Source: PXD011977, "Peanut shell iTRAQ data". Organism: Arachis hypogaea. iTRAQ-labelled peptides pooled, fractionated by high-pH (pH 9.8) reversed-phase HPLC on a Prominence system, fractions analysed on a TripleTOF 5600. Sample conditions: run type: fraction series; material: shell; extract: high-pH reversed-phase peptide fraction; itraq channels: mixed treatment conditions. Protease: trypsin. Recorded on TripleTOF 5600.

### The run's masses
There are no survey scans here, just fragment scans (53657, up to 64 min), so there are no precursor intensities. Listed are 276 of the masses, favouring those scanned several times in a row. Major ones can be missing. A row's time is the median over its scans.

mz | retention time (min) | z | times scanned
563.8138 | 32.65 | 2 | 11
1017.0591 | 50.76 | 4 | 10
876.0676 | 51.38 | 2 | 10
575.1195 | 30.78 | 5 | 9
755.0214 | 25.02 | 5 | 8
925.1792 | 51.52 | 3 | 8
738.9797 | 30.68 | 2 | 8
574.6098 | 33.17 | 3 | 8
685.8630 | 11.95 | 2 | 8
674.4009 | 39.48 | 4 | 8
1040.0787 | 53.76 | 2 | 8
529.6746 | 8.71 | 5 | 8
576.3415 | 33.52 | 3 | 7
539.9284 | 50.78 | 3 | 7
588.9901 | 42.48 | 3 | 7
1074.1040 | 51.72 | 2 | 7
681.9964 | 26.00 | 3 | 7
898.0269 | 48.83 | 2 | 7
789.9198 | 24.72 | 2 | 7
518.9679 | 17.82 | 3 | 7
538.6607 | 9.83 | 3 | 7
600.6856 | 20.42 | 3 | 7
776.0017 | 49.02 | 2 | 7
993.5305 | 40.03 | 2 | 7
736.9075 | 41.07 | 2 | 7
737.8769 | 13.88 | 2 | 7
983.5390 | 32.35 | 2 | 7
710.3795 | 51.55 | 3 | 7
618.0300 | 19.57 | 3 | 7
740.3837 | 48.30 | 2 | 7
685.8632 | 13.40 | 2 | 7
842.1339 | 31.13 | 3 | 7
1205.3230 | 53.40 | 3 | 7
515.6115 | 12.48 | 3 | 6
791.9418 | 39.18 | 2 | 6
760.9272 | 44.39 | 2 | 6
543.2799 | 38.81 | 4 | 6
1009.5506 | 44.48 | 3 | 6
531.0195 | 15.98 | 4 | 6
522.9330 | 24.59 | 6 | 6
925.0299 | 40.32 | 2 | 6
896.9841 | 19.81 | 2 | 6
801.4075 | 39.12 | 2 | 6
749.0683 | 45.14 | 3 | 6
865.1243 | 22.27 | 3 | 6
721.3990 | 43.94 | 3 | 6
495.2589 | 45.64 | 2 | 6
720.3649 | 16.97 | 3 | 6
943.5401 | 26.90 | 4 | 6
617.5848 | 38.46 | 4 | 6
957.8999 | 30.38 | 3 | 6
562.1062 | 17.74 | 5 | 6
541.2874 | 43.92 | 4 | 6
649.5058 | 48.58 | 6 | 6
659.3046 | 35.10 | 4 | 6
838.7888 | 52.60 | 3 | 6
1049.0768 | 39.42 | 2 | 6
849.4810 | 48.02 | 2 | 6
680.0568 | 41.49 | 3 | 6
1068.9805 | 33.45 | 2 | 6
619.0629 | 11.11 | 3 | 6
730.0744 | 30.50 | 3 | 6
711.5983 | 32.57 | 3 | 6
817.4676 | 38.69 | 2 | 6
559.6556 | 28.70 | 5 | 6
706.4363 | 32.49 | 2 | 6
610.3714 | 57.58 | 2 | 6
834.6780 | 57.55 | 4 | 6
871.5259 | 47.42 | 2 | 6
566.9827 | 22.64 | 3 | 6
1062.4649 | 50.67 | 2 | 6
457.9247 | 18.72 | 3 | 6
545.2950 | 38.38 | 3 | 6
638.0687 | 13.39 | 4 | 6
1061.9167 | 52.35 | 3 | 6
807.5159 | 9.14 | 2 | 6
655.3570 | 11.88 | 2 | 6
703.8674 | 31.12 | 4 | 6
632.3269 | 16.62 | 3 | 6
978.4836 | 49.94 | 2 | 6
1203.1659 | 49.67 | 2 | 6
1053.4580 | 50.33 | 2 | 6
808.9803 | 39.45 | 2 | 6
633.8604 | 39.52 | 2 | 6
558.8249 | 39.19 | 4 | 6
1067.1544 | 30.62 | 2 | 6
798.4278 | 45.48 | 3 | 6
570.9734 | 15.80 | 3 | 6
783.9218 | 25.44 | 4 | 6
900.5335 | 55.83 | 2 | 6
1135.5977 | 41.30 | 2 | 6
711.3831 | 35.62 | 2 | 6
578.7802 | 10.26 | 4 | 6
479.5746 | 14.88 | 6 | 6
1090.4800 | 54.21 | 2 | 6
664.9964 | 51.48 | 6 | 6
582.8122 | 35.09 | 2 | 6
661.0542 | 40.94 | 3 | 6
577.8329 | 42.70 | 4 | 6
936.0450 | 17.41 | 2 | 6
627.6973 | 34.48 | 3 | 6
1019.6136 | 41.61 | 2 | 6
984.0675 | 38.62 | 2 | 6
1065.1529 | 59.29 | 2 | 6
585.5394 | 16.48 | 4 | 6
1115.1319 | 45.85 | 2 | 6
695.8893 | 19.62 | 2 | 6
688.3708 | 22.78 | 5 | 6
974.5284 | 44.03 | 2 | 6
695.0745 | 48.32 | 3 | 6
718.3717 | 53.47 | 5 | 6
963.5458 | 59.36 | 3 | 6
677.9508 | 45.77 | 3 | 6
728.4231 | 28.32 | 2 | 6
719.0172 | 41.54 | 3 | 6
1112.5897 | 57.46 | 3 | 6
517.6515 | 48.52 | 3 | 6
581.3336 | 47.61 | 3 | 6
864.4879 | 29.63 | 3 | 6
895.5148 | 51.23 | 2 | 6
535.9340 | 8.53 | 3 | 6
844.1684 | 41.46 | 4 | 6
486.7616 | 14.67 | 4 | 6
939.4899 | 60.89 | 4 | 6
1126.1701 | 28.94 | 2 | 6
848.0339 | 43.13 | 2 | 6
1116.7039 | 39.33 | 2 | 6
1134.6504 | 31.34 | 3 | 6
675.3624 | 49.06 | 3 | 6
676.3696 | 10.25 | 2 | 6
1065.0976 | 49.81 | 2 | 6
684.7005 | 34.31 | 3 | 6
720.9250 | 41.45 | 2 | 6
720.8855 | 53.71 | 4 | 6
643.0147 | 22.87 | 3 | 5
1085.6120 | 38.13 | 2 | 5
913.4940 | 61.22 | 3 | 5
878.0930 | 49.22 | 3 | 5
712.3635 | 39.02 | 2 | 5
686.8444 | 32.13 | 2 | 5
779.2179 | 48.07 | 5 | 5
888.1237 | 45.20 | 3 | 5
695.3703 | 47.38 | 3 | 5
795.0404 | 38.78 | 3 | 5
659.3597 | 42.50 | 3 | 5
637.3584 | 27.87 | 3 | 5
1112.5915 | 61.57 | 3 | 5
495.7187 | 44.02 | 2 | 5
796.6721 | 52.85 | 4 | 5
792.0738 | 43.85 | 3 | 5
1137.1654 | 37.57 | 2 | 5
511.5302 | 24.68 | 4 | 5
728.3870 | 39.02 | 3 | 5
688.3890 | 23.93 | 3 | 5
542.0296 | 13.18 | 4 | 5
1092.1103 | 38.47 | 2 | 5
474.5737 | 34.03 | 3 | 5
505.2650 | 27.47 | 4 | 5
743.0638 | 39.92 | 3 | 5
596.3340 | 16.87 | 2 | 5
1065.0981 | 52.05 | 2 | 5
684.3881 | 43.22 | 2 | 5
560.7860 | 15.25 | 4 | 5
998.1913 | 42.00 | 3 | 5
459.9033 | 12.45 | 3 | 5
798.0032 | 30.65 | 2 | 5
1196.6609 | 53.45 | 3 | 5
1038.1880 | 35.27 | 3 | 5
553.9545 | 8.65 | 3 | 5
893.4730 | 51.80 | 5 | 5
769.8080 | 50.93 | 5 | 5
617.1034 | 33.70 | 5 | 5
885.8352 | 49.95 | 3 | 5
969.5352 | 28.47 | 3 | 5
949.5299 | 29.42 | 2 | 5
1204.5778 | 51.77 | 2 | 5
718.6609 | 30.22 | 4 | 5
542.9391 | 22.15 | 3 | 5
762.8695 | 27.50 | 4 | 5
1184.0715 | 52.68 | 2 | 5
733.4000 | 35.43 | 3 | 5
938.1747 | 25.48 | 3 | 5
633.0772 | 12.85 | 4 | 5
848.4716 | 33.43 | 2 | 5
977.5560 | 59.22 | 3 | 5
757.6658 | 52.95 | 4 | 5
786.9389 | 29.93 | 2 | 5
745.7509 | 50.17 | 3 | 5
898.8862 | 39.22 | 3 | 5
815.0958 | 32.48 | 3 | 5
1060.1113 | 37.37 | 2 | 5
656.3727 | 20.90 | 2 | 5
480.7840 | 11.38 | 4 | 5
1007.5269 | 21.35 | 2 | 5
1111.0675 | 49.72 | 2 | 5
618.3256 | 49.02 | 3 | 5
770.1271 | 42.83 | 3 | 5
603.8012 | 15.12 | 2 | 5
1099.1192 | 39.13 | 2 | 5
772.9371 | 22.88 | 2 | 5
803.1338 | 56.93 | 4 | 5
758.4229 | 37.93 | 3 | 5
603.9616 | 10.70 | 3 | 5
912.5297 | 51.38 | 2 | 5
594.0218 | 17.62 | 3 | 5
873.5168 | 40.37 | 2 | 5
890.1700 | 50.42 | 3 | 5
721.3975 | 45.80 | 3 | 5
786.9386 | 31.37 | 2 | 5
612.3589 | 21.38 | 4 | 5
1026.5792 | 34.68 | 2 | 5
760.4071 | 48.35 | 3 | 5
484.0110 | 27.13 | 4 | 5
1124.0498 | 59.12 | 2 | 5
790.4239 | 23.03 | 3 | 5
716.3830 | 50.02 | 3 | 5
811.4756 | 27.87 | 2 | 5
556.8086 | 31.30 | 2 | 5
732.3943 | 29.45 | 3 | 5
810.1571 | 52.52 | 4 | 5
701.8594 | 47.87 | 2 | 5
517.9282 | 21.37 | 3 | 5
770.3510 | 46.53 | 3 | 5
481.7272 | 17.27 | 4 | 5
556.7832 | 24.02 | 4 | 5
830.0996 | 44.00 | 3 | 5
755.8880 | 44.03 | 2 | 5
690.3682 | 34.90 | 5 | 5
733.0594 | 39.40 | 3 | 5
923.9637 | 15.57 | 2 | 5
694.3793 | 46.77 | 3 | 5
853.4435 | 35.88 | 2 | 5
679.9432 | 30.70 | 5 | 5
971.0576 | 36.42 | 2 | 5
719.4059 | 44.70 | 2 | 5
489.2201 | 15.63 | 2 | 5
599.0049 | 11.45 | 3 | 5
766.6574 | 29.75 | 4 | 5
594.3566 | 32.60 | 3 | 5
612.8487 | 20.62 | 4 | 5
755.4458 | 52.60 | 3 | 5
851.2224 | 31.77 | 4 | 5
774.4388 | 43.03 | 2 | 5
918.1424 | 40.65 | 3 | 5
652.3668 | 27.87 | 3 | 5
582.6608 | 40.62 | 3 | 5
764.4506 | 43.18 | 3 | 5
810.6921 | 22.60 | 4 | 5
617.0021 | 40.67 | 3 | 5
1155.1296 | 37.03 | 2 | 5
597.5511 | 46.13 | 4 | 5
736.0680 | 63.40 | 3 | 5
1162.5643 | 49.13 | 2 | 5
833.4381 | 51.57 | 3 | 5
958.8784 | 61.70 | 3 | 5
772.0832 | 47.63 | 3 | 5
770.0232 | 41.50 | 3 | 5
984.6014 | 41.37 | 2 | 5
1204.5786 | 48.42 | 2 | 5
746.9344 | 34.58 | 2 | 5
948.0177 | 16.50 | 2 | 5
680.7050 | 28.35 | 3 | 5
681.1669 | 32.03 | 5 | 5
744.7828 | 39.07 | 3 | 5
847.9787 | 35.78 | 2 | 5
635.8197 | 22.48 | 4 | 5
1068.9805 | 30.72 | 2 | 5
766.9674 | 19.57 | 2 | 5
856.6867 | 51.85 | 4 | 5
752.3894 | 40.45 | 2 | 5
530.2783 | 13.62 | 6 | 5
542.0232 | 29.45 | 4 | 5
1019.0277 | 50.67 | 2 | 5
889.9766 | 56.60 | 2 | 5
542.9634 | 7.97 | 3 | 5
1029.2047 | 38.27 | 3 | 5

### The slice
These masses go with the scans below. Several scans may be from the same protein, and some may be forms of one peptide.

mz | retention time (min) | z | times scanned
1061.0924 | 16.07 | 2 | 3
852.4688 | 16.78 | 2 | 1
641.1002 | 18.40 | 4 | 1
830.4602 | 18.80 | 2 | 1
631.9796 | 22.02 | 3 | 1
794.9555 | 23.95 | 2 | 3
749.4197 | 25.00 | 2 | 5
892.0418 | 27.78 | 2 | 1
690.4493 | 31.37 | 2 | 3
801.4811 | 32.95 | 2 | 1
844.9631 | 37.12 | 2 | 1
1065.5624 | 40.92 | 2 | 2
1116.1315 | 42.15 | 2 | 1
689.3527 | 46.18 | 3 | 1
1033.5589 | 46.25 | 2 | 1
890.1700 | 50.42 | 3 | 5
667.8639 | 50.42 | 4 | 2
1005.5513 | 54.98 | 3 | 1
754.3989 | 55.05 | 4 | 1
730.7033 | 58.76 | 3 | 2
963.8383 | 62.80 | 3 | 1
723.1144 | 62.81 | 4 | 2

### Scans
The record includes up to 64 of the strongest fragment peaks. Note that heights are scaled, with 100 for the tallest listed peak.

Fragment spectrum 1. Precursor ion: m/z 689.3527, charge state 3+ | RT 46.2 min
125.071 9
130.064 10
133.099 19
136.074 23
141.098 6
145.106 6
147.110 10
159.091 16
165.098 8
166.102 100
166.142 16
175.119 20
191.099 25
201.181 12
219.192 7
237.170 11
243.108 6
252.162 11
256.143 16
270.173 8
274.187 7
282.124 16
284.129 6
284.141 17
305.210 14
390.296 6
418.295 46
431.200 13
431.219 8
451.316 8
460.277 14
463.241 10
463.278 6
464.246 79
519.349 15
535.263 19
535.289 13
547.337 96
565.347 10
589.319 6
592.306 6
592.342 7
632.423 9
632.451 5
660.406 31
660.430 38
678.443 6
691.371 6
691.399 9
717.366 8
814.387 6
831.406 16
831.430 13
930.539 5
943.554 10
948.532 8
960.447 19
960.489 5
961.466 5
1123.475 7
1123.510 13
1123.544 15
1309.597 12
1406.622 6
Labelled peaks:
136.074	immonium Y
159.091	immonium W
175.119	y(1)
274.187	y(2)
305.210	whole tag
390.296	a(1)
418.295	b(1)
519.349	a(2)
547.337	b(2)
589.319	y(4)
632.423	a(3)
660.430	b(3)
717.366	y(5)
814.387	y(6)-NH3
831.406	y(6)
943.554	b(5)
960.447	y(7)
1123.510	y(8)
1309.597	y(9)
1406.622	y(10)
Peptide call: (+304.21)-LEIPWYENQEWVR - almost certain, 99%
Protein: MORN repeat-containing protein (Ahy_A08g039442, A0A445BWB3)

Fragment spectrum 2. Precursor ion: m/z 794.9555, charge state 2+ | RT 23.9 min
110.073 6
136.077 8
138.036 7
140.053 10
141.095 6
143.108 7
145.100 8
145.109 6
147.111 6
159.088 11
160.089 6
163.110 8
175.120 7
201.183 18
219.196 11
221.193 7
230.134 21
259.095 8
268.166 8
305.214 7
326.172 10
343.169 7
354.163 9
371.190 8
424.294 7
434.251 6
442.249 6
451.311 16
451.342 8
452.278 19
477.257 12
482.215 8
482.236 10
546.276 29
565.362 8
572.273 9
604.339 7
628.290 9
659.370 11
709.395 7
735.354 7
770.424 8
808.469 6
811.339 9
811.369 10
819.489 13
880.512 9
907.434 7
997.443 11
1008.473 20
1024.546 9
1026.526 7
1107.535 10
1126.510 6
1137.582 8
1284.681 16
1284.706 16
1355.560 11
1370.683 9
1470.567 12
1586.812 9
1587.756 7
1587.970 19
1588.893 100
Labelled peaks:
424.294	a(1)
451.311	y(1)
452.278	b(1)
565.362	b(2)
709.395	y(3)
808.469	y(4)
880.512	b(5)
1024.546	y(6)
1588.893	precursor
Peptide call: (+304.21)-FISEVEEK(+304.21) - highly likely, 90%
Protein: Strictosidine synthase conserved region domain-containing protein (Ahy_B06g080343, A0A444YHW0)

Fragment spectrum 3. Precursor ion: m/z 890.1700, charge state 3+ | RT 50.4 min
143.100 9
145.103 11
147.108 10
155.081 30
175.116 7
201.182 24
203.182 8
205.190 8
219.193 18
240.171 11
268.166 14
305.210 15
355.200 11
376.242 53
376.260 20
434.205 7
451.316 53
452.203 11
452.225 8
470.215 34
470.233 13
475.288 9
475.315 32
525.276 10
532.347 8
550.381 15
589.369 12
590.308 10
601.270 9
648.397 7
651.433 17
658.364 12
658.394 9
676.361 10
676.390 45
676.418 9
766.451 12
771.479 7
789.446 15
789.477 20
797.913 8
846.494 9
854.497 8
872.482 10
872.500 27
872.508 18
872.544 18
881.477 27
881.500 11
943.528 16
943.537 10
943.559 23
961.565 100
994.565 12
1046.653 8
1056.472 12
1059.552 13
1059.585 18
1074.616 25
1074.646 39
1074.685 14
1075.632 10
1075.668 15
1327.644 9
Labelled peaks:
155.081	PG internal
268.166	IPG internal
305.210	whole tag
451.316	y(1)
475.315	b(2)
532.347	b(3)
550.381	y(2)
589.369	b(4)
648.397	a(5)
651.433	y(3)
658.394	b(5)-H2O
676.390	b(5)
766.451	y(4)
771.479	b(6)-H2O
789.477	b(6)
797.913	y(12) 2+
872.508	b(7)-H2O
881.477	y(5)
943.559	b(8)-H2O
961.565	b(8)
994.565	y(6)
1074.646	b(9)
Peptide call: (+304.21)-AVGGSLTAIPGISDMIDDTVK(+304.21) - almost certain, 99%
Protein: Synaptotagmin (Ahy_A02g005277, A0A445E687)

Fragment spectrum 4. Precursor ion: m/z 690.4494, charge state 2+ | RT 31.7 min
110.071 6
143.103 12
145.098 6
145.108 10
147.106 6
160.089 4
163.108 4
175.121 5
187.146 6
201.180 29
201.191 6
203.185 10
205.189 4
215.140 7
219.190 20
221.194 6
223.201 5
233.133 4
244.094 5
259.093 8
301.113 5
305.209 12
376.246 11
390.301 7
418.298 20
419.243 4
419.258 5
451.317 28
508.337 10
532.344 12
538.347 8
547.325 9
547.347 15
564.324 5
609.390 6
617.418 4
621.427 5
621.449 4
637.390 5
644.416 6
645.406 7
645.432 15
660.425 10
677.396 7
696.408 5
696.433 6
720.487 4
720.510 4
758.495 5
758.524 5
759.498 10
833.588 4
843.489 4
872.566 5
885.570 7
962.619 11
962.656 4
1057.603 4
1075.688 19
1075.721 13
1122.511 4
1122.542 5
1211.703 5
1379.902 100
Labelled peaks:
390.301	a(1)
418.298	b(1)
451.317	y(1)
508.337	y(2)
547.347	b(2)
621.427	y(3)
660.425	b(3)
720.487	y(4)
759.498	b(4)
833.588	y(5)
872.566	b(5)
962.619	y(6)
Peptide call: (+304.21)-IEIVLGK(+304.21) - almost certain, 98%
Protein: DNA/RNA-binding protein Alba-like domain-containing protein (Ahy_B09g097108, A0A444XNF4)

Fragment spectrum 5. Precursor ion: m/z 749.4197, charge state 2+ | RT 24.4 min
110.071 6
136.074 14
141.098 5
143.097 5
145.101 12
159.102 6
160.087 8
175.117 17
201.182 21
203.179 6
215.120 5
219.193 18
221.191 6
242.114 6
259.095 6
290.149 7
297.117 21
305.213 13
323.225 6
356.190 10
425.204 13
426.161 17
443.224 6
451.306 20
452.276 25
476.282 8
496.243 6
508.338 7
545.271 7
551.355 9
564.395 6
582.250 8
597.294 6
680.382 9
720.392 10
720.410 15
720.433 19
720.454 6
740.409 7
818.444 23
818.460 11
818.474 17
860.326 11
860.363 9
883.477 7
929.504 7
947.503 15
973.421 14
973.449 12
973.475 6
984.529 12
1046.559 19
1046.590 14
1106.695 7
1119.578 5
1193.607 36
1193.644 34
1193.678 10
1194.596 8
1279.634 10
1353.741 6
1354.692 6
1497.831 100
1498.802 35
Labelled peaks:
136.074	immonium Y
175.117	y(1)
305.213	whole tag
452.276	b(1)
551.355	b(2)
680.382	b(3)
740.409	precursor-H2O 2+
818.460	y(7)
947.503	y(8)
1046.559	y(9)
1497.831	precursor
Peptide call: (+304.21)-FVEPVYNAVR - highly likely, 90%
Protein: Peptidase A1 domain-containing protein (Ahy_A07g033407, A0A445C9G1)

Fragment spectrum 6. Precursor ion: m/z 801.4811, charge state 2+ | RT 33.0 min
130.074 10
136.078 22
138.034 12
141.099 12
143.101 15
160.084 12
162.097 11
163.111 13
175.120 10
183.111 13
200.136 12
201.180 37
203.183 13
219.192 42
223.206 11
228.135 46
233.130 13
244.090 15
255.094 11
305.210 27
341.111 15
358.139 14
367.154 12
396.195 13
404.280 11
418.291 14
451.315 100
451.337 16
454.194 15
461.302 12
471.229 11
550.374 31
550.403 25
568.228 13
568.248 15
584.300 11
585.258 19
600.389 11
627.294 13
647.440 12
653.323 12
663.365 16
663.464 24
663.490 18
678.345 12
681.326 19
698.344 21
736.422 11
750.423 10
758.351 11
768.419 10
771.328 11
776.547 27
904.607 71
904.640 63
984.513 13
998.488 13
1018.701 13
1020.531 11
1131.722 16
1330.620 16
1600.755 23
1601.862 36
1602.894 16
Labelled peaks:
200.136	a(2)
228.135	b(2)
305.210	whole tag
451.315	y(1)
454.194	b(4)-NH3
550.374	y(2)
568.228	b(5)-NH3
585.258	b(5)
663.464	y(3)
681.326	b(6)-NH3
698.344	b(6)
776.547	y(4)
904.607	y(6)
1131.722	y(8)
Peptide call: NLDQNIGALLVK(+304.21) - almost certain, 99%
Protein: NADP-dependent oxidoreductase domain-containing protein (Ahy_A06g027506, A0A445CNX1)

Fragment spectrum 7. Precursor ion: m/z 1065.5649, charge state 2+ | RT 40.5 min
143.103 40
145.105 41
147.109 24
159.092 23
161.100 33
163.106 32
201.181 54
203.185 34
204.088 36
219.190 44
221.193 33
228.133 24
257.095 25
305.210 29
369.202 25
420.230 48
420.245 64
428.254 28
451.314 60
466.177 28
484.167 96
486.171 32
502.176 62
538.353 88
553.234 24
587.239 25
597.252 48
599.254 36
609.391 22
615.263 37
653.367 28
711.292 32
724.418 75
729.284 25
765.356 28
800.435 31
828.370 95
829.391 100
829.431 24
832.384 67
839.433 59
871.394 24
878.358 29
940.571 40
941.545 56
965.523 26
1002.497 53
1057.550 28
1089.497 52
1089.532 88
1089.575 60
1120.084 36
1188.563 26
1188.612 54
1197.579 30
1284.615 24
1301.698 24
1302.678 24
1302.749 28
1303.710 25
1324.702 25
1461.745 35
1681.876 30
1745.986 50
Labelled peaks: -
Peptide call: none found

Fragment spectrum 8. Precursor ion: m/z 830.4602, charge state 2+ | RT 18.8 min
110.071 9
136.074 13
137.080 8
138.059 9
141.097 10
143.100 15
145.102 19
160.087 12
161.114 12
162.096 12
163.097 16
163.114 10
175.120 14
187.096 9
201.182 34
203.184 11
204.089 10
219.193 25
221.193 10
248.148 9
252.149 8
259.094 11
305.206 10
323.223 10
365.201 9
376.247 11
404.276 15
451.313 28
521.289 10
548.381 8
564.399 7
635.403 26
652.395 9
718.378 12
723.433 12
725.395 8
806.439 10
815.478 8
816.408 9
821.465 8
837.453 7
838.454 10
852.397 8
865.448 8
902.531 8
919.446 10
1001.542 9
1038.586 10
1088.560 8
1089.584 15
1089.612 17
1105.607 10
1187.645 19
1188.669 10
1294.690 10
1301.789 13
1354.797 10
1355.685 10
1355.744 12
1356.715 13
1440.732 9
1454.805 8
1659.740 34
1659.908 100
Labelled peaks:
136.074	immonium Y
451.313	y(1)
564.399	y(2)
718.378	b(3)
821.465	precursor-H2O 2+
865.448	b(4)
1105.607	y(7)
1659.908	precursor
Peptide call: (+304.21)-SYYFSGSLK(+304.21) - highly likely, 90%
Protein: Peptidase A1 domain-containing protein (Ahy_A07g033407, A0A445C9G1)

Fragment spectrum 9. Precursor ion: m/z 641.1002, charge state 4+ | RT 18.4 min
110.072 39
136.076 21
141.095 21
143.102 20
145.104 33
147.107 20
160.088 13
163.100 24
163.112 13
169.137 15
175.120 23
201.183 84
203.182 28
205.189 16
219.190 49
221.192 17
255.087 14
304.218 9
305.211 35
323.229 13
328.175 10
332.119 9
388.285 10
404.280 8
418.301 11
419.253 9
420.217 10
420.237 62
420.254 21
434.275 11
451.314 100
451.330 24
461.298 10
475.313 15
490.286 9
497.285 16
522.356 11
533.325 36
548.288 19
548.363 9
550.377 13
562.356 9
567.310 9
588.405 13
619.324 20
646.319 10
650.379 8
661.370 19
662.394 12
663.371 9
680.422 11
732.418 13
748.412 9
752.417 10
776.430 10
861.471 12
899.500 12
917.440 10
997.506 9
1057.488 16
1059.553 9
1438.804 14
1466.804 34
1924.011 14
Labelled peaks:
305.211	whole tag
420.237	b(1)
451.314	y(1)
533.325	b(2)
550.377	y(2)
661.370	b(3)
899.500	y(5)
997.506	b(12)-H2O 2+
1466.804	b(7)
Peptide call: (+304.21)-DLQEDK(+304.21)EPVFDSVK(+304.21) - almost certain, 99%
Protein: argininosuccinate lyase (Ahy_A08g038550, A0A445BTQ3)

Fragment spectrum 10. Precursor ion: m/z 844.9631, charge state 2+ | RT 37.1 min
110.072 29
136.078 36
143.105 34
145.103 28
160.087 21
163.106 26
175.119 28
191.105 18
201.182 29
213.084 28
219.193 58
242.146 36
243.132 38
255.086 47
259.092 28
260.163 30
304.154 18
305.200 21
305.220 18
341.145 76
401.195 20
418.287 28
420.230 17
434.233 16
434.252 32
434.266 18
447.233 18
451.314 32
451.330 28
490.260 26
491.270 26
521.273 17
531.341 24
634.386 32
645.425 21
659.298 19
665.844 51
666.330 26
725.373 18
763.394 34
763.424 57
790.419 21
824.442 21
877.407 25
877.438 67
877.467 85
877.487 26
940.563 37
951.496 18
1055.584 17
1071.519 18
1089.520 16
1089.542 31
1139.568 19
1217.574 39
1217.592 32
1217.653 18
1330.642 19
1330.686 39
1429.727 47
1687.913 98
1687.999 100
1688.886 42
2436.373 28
Labelled peaks:
243.132	y(2)-NH3
260.163	y(2)
434.252	b(1)
634.386	b(3)
763.424	b(4)
877.467	b(5)
1071.519	b(7)-H2O
1089.542	b(7)
1217.592	b(8)
1330.686	b(9)
1429.727	b(10)
Peptide call: (+304.21)-ESLENPDQLVQL - almost certain, 99%
Protein: Transcription initiation factor TFIID subunit 8 (Ahy_A04g017508, A0A445DBA7)

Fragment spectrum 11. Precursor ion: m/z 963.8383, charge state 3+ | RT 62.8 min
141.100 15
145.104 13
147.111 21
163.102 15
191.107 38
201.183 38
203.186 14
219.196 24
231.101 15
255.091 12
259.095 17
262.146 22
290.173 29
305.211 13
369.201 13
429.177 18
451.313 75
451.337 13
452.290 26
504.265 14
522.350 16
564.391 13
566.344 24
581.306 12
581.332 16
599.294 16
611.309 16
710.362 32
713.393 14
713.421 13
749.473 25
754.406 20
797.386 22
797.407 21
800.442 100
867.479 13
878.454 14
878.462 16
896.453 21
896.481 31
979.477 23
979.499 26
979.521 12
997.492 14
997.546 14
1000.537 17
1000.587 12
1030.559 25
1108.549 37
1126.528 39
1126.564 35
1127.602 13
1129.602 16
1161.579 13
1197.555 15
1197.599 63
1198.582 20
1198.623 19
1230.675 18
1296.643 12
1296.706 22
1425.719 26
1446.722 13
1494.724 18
Labelled peaks:
259.095	EE internal
305.211	whole tag
451.313	y(1)
452.290	b(1)
566.344	y(2)
581.332	b(2)
710.362	b(3)
713.421	y(3)
797.407	b(4)
800.442	y(4)
878.454	b(5)-H2O
896.453	b(5)
979.499	b(6)-H2O
997.492	y(15) 2+
1108.549	b(7)-H2O
1126.564	b(7)
1129.602	y(7)
1197.599	b(8)
1230.675	y(8)
1296.643	b(9)
1425.719	b(10)
1446.722	y(10)-H2O
1494.724	b(11)-H2O
Peptide call: (+304.21)-FEESVTEAVESFTESISFDK(+304.21) - almost certain, 99%
Protein: argininosuccinate lyase (Ahy_A08g038550, A0A445BTQ3)

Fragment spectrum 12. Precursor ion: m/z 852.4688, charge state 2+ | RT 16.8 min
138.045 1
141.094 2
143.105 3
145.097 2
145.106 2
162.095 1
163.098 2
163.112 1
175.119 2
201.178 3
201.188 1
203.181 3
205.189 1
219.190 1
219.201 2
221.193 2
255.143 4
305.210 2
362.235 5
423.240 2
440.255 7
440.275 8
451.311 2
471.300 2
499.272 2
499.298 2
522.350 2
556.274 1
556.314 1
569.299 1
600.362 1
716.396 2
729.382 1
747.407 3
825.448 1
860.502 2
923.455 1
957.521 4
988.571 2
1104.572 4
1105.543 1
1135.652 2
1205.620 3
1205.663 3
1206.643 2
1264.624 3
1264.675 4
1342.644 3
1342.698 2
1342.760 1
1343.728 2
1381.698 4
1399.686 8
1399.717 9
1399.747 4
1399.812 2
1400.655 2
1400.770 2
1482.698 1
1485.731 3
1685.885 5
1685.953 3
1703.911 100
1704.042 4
Labelled peaks:
175.119	y(1)
255.143	y(2)-NH3
362.235	b(1)
423.240	y(4)-NH3
440.255	y(4)
471.300	a(2)
499.298	b(2)
569.299	y(5)
747.407	b(4)
860.502	b(5)
957.521	y(8)
988.571	b(6)
1104.572	y(9)
1205.620	y(10)
1264.675	b(8)
1342.698	y(11)
1343.728	b(9)-H2O
1703.911	precursor
Peptide call: (+304.21)-GHTFIQFEPAPR - almost certain, 99%
Protein: Serine/threonine-protein phosphatase (Ahy_A06g026928, A0A445CM50)

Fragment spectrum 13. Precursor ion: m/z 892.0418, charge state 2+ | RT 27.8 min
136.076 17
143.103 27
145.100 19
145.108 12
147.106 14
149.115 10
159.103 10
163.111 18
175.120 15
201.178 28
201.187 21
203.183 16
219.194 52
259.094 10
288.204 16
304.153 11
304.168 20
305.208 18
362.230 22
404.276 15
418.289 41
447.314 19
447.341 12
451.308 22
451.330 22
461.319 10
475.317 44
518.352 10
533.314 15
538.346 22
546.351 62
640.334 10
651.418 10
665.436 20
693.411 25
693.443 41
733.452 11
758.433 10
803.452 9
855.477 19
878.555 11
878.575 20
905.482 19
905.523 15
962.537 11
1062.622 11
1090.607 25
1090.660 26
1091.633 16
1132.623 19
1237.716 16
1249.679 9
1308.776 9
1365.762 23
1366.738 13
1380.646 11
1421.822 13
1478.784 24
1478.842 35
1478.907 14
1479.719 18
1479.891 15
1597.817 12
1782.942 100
Labelled peaks:
305.208	whole tag
362.230	b(1)
447.314	a(2)
451.308	y(1)
475.317	b(2)
518.352	a(3)
538.346	y(2)
546.351	b(3)
651.418	y(3)
693.411	b(4)
878.555	y(6)
905.482	b(6)
962.537	b(7)
1132.623	b(9)
1237.716	y(9)
1421.822	y(11)
Peptide call: (+304.21)-GLAFPN(+0.98)GVALSK(+304.21) - almost certain, 98%
Protein: Strictosidine synthase conserved region domain-containing protein (Ahy_B06g080343, A0A444YHW0)

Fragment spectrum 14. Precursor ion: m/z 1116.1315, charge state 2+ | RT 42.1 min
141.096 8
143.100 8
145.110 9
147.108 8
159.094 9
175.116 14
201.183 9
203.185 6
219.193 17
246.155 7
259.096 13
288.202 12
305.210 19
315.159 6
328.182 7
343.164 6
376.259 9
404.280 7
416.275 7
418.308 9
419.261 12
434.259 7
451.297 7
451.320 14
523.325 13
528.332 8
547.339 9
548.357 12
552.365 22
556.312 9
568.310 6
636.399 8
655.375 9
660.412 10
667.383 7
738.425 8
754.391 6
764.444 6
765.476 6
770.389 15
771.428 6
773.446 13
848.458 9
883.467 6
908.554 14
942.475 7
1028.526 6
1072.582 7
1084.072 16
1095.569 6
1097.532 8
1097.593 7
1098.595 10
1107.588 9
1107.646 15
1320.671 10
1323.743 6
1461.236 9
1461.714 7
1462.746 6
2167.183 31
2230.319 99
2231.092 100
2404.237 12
Labelled peaks:
305.210	whole tag
419.261	b(1)
451.320	y(1)
552.365	y(2)
556.312	b(2)
655.375	b(3)
667.383	y(3)
738.425	y(4)
1097.593	b(7)
1098.595	b(7) 13C
1107.646	precursor-NH3 2+
1323.743	b(9)
Peptide call: (+304.21)-NHVDLVDLLGIADTK(+304.21) - highly likely, 90%
Protein: serine--tRNA ligase (Ahy_A06g029536, A0A445CTG6)

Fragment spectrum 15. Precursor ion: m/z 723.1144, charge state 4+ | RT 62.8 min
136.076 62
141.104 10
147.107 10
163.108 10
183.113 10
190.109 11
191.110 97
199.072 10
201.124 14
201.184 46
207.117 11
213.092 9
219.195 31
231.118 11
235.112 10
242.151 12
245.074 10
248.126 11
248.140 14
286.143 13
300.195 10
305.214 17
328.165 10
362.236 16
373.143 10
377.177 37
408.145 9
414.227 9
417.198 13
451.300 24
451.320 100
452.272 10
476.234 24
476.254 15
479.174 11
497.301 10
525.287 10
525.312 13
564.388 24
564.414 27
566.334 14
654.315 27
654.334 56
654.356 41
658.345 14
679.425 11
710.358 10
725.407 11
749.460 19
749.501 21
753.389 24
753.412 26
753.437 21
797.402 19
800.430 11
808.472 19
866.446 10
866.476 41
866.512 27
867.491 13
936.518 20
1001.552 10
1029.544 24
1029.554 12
The same neutral mass as scan 11, at another charge and at about the same time. The peaks in common include that scan's b(3), b(4), y(1), y(2) and y(4).
Labelled peaks:
451.320	y(1)
452.272	b(1)
566.334	y(2)
710.358	b(3)
797.402	b(4)
800.430	y(4)
Peptide call: (+304.21)-FEESVTEAVESFTESISFDK(+304.21) - highly likely, 90%
Protein: argininosuccinate lyase (Ahy_A08g038550, A0A445BTQ3)

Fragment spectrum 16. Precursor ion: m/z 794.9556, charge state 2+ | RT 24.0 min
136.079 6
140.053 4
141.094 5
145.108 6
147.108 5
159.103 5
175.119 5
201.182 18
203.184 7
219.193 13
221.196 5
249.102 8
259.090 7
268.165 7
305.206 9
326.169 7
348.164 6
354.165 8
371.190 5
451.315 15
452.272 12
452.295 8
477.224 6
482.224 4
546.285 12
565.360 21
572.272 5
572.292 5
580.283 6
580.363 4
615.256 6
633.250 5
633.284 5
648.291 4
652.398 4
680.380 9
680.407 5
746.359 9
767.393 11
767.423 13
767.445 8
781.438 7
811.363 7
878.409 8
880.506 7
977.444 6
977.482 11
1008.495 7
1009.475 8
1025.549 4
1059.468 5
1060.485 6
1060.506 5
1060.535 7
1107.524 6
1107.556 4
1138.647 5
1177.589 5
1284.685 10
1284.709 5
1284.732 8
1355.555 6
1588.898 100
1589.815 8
Same precursor as scan 2 and at about the same time. Shared peaks include that scan's b(2), b(5) and y(1).
Labelled peaks:
451.315	y(1)
565.360	b(2)
580.363	y(2)
652.398	b(3)
781.438	b(4)
880.506	b(5)
1588.898	precursor
Peptide call: (+304.21)-FISEVEEK(+304.21) - highly likely, 90%
Protein: Strictosidine synthase conserved region domain-containing protein (Ahy_B06g080343, A0A444YHW0)

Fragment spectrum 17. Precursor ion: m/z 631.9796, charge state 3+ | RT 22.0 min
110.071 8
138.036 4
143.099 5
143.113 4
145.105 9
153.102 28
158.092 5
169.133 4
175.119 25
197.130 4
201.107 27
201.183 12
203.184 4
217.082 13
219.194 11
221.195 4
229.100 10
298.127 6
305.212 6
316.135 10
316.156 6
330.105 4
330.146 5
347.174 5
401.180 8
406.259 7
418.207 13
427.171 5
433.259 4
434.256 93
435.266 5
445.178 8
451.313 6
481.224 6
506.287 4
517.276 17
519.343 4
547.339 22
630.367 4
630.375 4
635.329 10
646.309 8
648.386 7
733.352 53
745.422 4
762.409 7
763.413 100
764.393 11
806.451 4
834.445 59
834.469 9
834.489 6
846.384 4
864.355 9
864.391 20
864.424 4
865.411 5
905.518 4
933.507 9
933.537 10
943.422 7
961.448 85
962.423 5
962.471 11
Labelled peaks:
158.092	y(1)-NH3
169.133	VP-CO internal
175.119	y(1)
197.130	VP internal
201.107	PM-CO internal
217.082	TD internal
229.100	PM internal
305.212	whole tag
316.135	PMS internal
330.146	y(3)-NH3
347.174	y(3)
401.180	y(4)-NH3
406.259	a(1)
418.207	y(4)
434.256	b(1)
445.178	PMSE internal
481.224	y(9) 2+
517.276	y(5)
519.343	a(2)
547.339	b(2)
630.375	b(3)-H2O
646.309	y(6)
648.386	b(3)
733.352	y(7)
763.413	b(4)
806.451	a(5)
834.445	b(5)
846.384	y(8)-H2O
864.391	y(8)
933.507	b(6)
943.422	y(9)-H2O
961.448	y(9)
Peptide call: (+304.21)-EITDAVPMSEVAGDR - almost certain, 99%
Protein: a variant or close relative of NADP-dependent oxidoreductase domain-containing protein (Ahy_A06g027506, A0A445CNX1)

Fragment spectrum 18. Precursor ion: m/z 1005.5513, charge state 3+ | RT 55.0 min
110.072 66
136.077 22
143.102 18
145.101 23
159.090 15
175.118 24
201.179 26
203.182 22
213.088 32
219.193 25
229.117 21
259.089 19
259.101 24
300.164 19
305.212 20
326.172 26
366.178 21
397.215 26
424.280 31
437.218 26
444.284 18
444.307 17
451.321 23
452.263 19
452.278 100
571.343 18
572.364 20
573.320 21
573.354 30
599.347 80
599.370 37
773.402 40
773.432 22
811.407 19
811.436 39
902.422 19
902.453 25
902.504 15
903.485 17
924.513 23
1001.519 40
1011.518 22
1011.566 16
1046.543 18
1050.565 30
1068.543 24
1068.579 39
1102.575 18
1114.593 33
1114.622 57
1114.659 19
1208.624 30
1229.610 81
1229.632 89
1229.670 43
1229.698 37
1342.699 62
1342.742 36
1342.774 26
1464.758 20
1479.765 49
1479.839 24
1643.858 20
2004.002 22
Labelled peaks:
110.072	immonium H
175.118	y(1)
213.088	PD internal
229.117	DL internal
259.089	EE internal
305.212	whole tag
326.172	PDL internal
366.178	HLD internal
424.280	a(1)
452.278	b(1)
599.347	b(2)
773.402	y(7)
811.436	b(4)
902.453	y(8)
924.513	b(5)
1001.519	y(9)
1050.565	b(7)-H2O
1068.579	b(7)
1102.575	y(21) 2+
1114.622	y(10)
1208.624	y(23) 2+
1229.632	y(11)
1342.699	b(22) 2+
1342.742	y(12)
1464.758	b(11)
1479.765	y(13)
2004.002	y(19)
Peptide call: (+304.21)-FFPDLSGPALDAHLDLVEAEELGVR - almost certain, 99%
Protein: Apoptosis inhibitor 5 (Ahy_A03g011478, A0A445DQT5)

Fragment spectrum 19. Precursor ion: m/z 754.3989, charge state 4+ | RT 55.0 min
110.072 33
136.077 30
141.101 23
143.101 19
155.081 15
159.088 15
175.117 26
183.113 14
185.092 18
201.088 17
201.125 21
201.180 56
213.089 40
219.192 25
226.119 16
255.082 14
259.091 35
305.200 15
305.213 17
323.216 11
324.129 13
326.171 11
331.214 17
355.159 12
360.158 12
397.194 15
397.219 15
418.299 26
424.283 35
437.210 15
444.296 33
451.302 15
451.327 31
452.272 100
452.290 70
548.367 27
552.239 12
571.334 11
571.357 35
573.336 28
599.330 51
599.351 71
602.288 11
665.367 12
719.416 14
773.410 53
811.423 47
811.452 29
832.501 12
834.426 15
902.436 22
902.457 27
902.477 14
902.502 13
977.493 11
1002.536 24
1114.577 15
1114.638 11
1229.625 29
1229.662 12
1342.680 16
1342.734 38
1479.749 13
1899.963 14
Same neutral mass as scan 18, in a different charge state and at about the same time. Recurring here: scan 18's b(2), b(4), b(22) 2+, y(1), y(7), y(8), y(11) and y(12).
Labelled peaks:
110.072	immonium H
175.117	y(1)
226.119	GPA internal
305.213	whole tag
324.129	DAH internal
326.171	PDL internal
331.214	y(3)
360.158	FPD internal
424.283	a(1)
444.296	y(4)
571.357	a(2)
573.336	y(5)
599.351	b(2)
773.410	y(7)
811.423	b(4)
902.457	y(8)
1002.536	y(19) 2+
1229.625	y(11)
1342.680	b(22) 2+
1342.734	y(12)
Peptide call: (+304.21)-FFPDLSGPALDAHLDLVEAEELGVR - highly likely, 90%
Protein: Apoptosis inhibitor 5 (Ahy_A03g011478, A0A445DQT5)

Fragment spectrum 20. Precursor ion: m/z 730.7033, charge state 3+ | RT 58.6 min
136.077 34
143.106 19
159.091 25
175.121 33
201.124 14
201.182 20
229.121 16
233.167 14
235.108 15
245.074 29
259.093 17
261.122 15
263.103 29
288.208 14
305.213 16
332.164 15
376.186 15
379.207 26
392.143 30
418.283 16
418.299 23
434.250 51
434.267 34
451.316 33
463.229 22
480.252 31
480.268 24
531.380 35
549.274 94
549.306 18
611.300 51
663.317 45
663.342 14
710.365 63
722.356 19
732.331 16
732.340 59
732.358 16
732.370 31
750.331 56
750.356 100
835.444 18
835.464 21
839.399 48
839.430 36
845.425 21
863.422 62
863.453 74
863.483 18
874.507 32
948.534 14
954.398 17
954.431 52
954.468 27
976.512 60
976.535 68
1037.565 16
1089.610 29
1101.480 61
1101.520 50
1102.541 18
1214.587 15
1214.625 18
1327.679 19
Labelled peaks:
175.121	y(1)
201.124	SL internal
235.108	FD-CO internal
245.074	DE internal
263.103	FD internal
305.213	whole tag
332.164	VMT internal
376.186	IFD internal
379.207	y(3)
392.143	FDE internal
434.250	b(1)
463.229	y(4)-NH3
480.252	y(4)
611.300	y(5)
663.317	b(3)
710.365	y(6)
732.340	b(4)-H2O
750.356	b(4)
835.444	a(5)
839.399	y(7)
845.425	b(5)-H2O
863.453	b(5)
948.534	a(6)
954.431	y(8)
976.535	b(6)
1089.610	b(7)
1101.520	y(9)
1214.587	y(10)
1327.679	y(11)
Peptide call: (+304.21)-ENDSLLIFDEVMTGFR - almost certain, 99%
Protein: glutamate-1-semialdehyde 2,1-aminomutase (Ahy_B06g079795, A0A444YG97)

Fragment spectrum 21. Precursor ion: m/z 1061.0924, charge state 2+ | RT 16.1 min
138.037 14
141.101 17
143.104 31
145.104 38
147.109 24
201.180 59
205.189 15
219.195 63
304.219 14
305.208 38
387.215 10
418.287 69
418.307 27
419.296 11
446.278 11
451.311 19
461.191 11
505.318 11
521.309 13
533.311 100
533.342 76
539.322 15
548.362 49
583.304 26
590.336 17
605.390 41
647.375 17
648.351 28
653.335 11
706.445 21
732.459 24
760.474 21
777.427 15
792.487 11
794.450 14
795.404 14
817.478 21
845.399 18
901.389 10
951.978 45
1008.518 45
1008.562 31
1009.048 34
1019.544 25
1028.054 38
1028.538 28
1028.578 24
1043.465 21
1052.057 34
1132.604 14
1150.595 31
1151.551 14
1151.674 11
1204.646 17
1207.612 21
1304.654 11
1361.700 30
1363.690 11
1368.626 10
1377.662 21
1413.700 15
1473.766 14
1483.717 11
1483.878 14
Labelled peaks:
451.311	y(1)
521.309	y(8)-NH3 2+
548.362	y(2)
1150.595	b(7)
1207.612	b(8)
1304.654	b(9)
Peptide call: (+304.21)-EPFQAWSGPIGVPK(+304.21) - about even, 40%
Protein: Protein kinase domain-containing protein (Ahy_A09g044442, A0A445BK30), if the peptide is right

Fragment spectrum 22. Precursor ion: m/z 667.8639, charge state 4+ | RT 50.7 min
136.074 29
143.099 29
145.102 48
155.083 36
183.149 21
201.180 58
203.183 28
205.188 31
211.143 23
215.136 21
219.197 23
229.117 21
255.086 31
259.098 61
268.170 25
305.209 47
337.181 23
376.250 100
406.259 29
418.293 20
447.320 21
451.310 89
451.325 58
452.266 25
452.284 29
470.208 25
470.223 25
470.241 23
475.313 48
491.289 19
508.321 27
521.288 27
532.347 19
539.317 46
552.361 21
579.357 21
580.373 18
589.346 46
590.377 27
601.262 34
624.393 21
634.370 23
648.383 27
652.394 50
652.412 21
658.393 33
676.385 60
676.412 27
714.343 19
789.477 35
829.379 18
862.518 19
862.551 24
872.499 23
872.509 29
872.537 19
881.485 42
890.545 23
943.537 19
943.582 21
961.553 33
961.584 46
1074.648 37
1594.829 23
The same neutral mass as scan 3, in a different charge state and at about the same time. The peaks in common include that scan's b(2), b(3), b(5), b(6), b(8), b(9), y(1) and y(5).
Labelled peaks:
376.250	b(1)
447.320	a(2)
451.325	y(1)
470.223	PGISD internal
475.313	b(2)
532.347	b(3)
601.262	PGISDM internal
658.393	b(5)-H2O
676.385	b(5)
789.477	b(6)
872.509	b(7)-H2O
881.485	y(5)
943.537	b(8)-H2O
961.553	b(8)
1074.648	b(9)
1594.829	y(12)
Peptide call: (+304.21)-AVGGSLTAIPGISDMIDDTVK(+304.21) - highly likely, 90%
Protein: Synaptotagmin (Ahy_A02g005277, A0A445E687)

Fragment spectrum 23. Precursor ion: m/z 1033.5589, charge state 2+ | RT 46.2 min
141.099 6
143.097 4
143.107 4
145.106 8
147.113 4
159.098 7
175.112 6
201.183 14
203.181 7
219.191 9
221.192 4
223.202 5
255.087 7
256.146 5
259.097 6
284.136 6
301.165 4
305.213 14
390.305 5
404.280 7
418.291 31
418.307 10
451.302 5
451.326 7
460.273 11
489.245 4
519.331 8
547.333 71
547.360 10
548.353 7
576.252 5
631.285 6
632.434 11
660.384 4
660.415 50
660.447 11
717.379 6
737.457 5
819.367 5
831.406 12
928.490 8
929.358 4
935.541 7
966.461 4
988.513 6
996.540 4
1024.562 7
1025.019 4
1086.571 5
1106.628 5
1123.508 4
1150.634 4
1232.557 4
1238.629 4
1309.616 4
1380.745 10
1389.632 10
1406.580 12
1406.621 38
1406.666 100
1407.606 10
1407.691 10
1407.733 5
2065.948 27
The same neutral mass as scan 1, in a different charge state and at about the same time. The peaks in common include that scan's b(1), b(2), b(3), y(5), y(6), y(8) and y(9).
Labelled peaks:
305.213	whole tag
390.305	a(1)
418.291	b(1)
460.273	y(3)
547.333	b(2)
632.434	a(3)
660.415	b(3)
717.379	y(5)
831.406	y(6)
1025.019	precursor-NH3 2+
1106.628	b(6)
1123.508	y(8)
1309.616	y(9)
1389.632	y(10)-NH3
1406.666	y(10)
Peptide call: (+304.21)-LEIPWYENQEWVR - almost certain, 99%
Protein: MORN repeat-containing protein (Ahy_A08g039442, A0A445BWB3)

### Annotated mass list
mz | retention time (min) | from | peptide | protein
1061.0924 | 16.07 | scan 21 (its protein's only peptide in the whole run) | (+304.21)-EPFQAWSGPIGVPK(+304.21) (only a guess) | Protein kinase domain-containing protein (A0A445BK30), if the peptide is right (rests on one peptide)
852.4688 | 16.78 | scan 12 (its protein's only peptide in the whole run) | (+304.21)-GHTFIQFEPAPR | Serine/threonine-protein phosphatase (A0A445CM50) (rests on one peptide)
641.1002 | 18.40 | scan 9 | (+304.21)-DLQEDK(+304.21)EPVFDSVK(+304.21) | argininosuccinate lyase (A0A445BTQ3)
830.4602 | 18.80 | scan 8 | (+304.21)-SYYFSGSLK(+304.21) | Peptidase A1 domain-containing protein (A0A445C9G1)
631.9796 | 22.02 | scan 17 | (+304.21)-EITDAVPMSEVAGDR | a variant or close relative of NADP-dependent oxidoreductase domain-containing protein (A0A445CNX1)
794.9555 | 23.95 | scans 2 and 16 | (+304.21)-FISEVEEK(+304.21) | Strictosidine synthase conserved region domain-containing protein (A0A444YHW0)
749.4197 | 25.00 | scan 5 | (+304.21)-FVEPVYNAVR | Peptidase A1 domain-containing protein (A0A445C9G1)
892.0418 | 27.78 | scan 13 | (+304.21)-GLAFPN(+0.98)GVALSK(+304.21) | Strictosidine synthase conserved region domain-containing protein (A0A444YHW0)
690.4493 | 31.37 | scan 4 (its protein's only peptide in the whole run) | (+304.21)-IEIVLGK(+304.21) | DNA/RNA-binding protein Alba-like domain-containing protein (A0A444XNF4) (rests on one peptide)
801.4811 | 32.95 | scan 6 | NLDQNIGALLVK(+304.21) | NADP-dependent oxidoreductase domain-containing protein (A0A445CNX1)
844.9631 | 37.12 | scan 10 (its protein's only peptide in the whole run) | (+304.21)-ESLENPDQLVQL | Transcription initiation factor TFIID subunit 8 (A0A445DBA7) (rests on one peptide)
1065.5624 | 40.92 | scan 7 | unassigned | -
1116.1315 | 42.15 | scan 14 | (+304.21)-NHVDLVDLLGIADTK(+304.21) | serine--tRNA ligase (A0A445CTG6)
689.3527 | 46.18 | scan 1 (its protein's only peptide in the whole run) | (+304.21)-LEIPWYENQEWVR | MORN repeat-containing protein (A0A445BWB3) (rests on one peptide)
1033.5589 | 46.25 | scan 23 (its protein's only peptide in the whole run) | (+304.21)-LEIPWYENQEWVR | MORN repeat-containing protein (A0A445BWB3) (rests on one peptide)
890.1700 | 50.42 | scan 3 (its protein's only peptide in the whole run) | (+304.21)-AVGGSLTAIPGISDMIDDTVK(+304.21) | Synaptotagmin (A0A445E687) (rests on one peptide)
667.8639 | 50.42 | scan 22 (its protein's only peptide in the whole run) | (+304.21)-AVGGSLTAIPGISDMIDDTVK(+304.21) | Synaptotagmin (A0A445E687) (rests on one peptide)
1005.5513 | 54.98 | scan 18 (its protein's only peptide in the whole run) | (+304.21)-FFPDLSGPALDAHLDLVEAEELGVR | Apoptosis inhibitor 5 (A0A445DQT5) (rests on one peptide)
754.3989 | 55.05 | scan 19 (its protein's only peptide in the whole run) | (+304.21)-FFPDLSGPALDAHLDLVEAEELGVR | Apoptosis inhibitor 5 (A0A445DQT5) (rests on one peptide)
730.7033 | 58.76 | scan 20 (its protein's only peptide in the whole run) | (+304.21)-ENDSLLIFDEVMTGFR | glutamate-1-semialdehyde 2,1-aminomutase (A0A444YG97) (rests on one peptide)
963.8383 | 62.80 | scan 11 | (+304.21)-FEESVTEAVESFTESISFDK(+304.21) | argininosuccinate lyase (A0A445BTQ3)
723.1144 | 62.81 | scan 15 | (+304.21)-FEESVTEAVESFTESISFDK(+304.21) | argininosuccinate lyase (A0A445BTQ3)

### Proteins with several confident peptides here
- Scans 2, 13 and 16: 2 peptides of Strictosidine synthase conserved region domain-containing protein (Ahy_B06g080343, A0A444YHW0). These scans cover residues 215-226 and 346-353 of its 372 residues.
- Scans 5 and 8: 2 peptides of Peptidase A1 domain-containing protein (Ahy_A07g033407, A0A445C9G1). These scans cover residues 249-257 and 324-333 of its 436 residues.
- Scans 6 and 17: 2 peptides of NADP-dependent oxidoreductase domain-containing protein (Ahy_A06g027506, A0A445CNX1) or of its close relatives.
- Scans 9, 11 and 15: 2 peptides of argininosuccinate lyase (Ahy_A08g038550, A0A445BTQ3). These scans cover residues 62-81 and 373-386 of its 512 residues.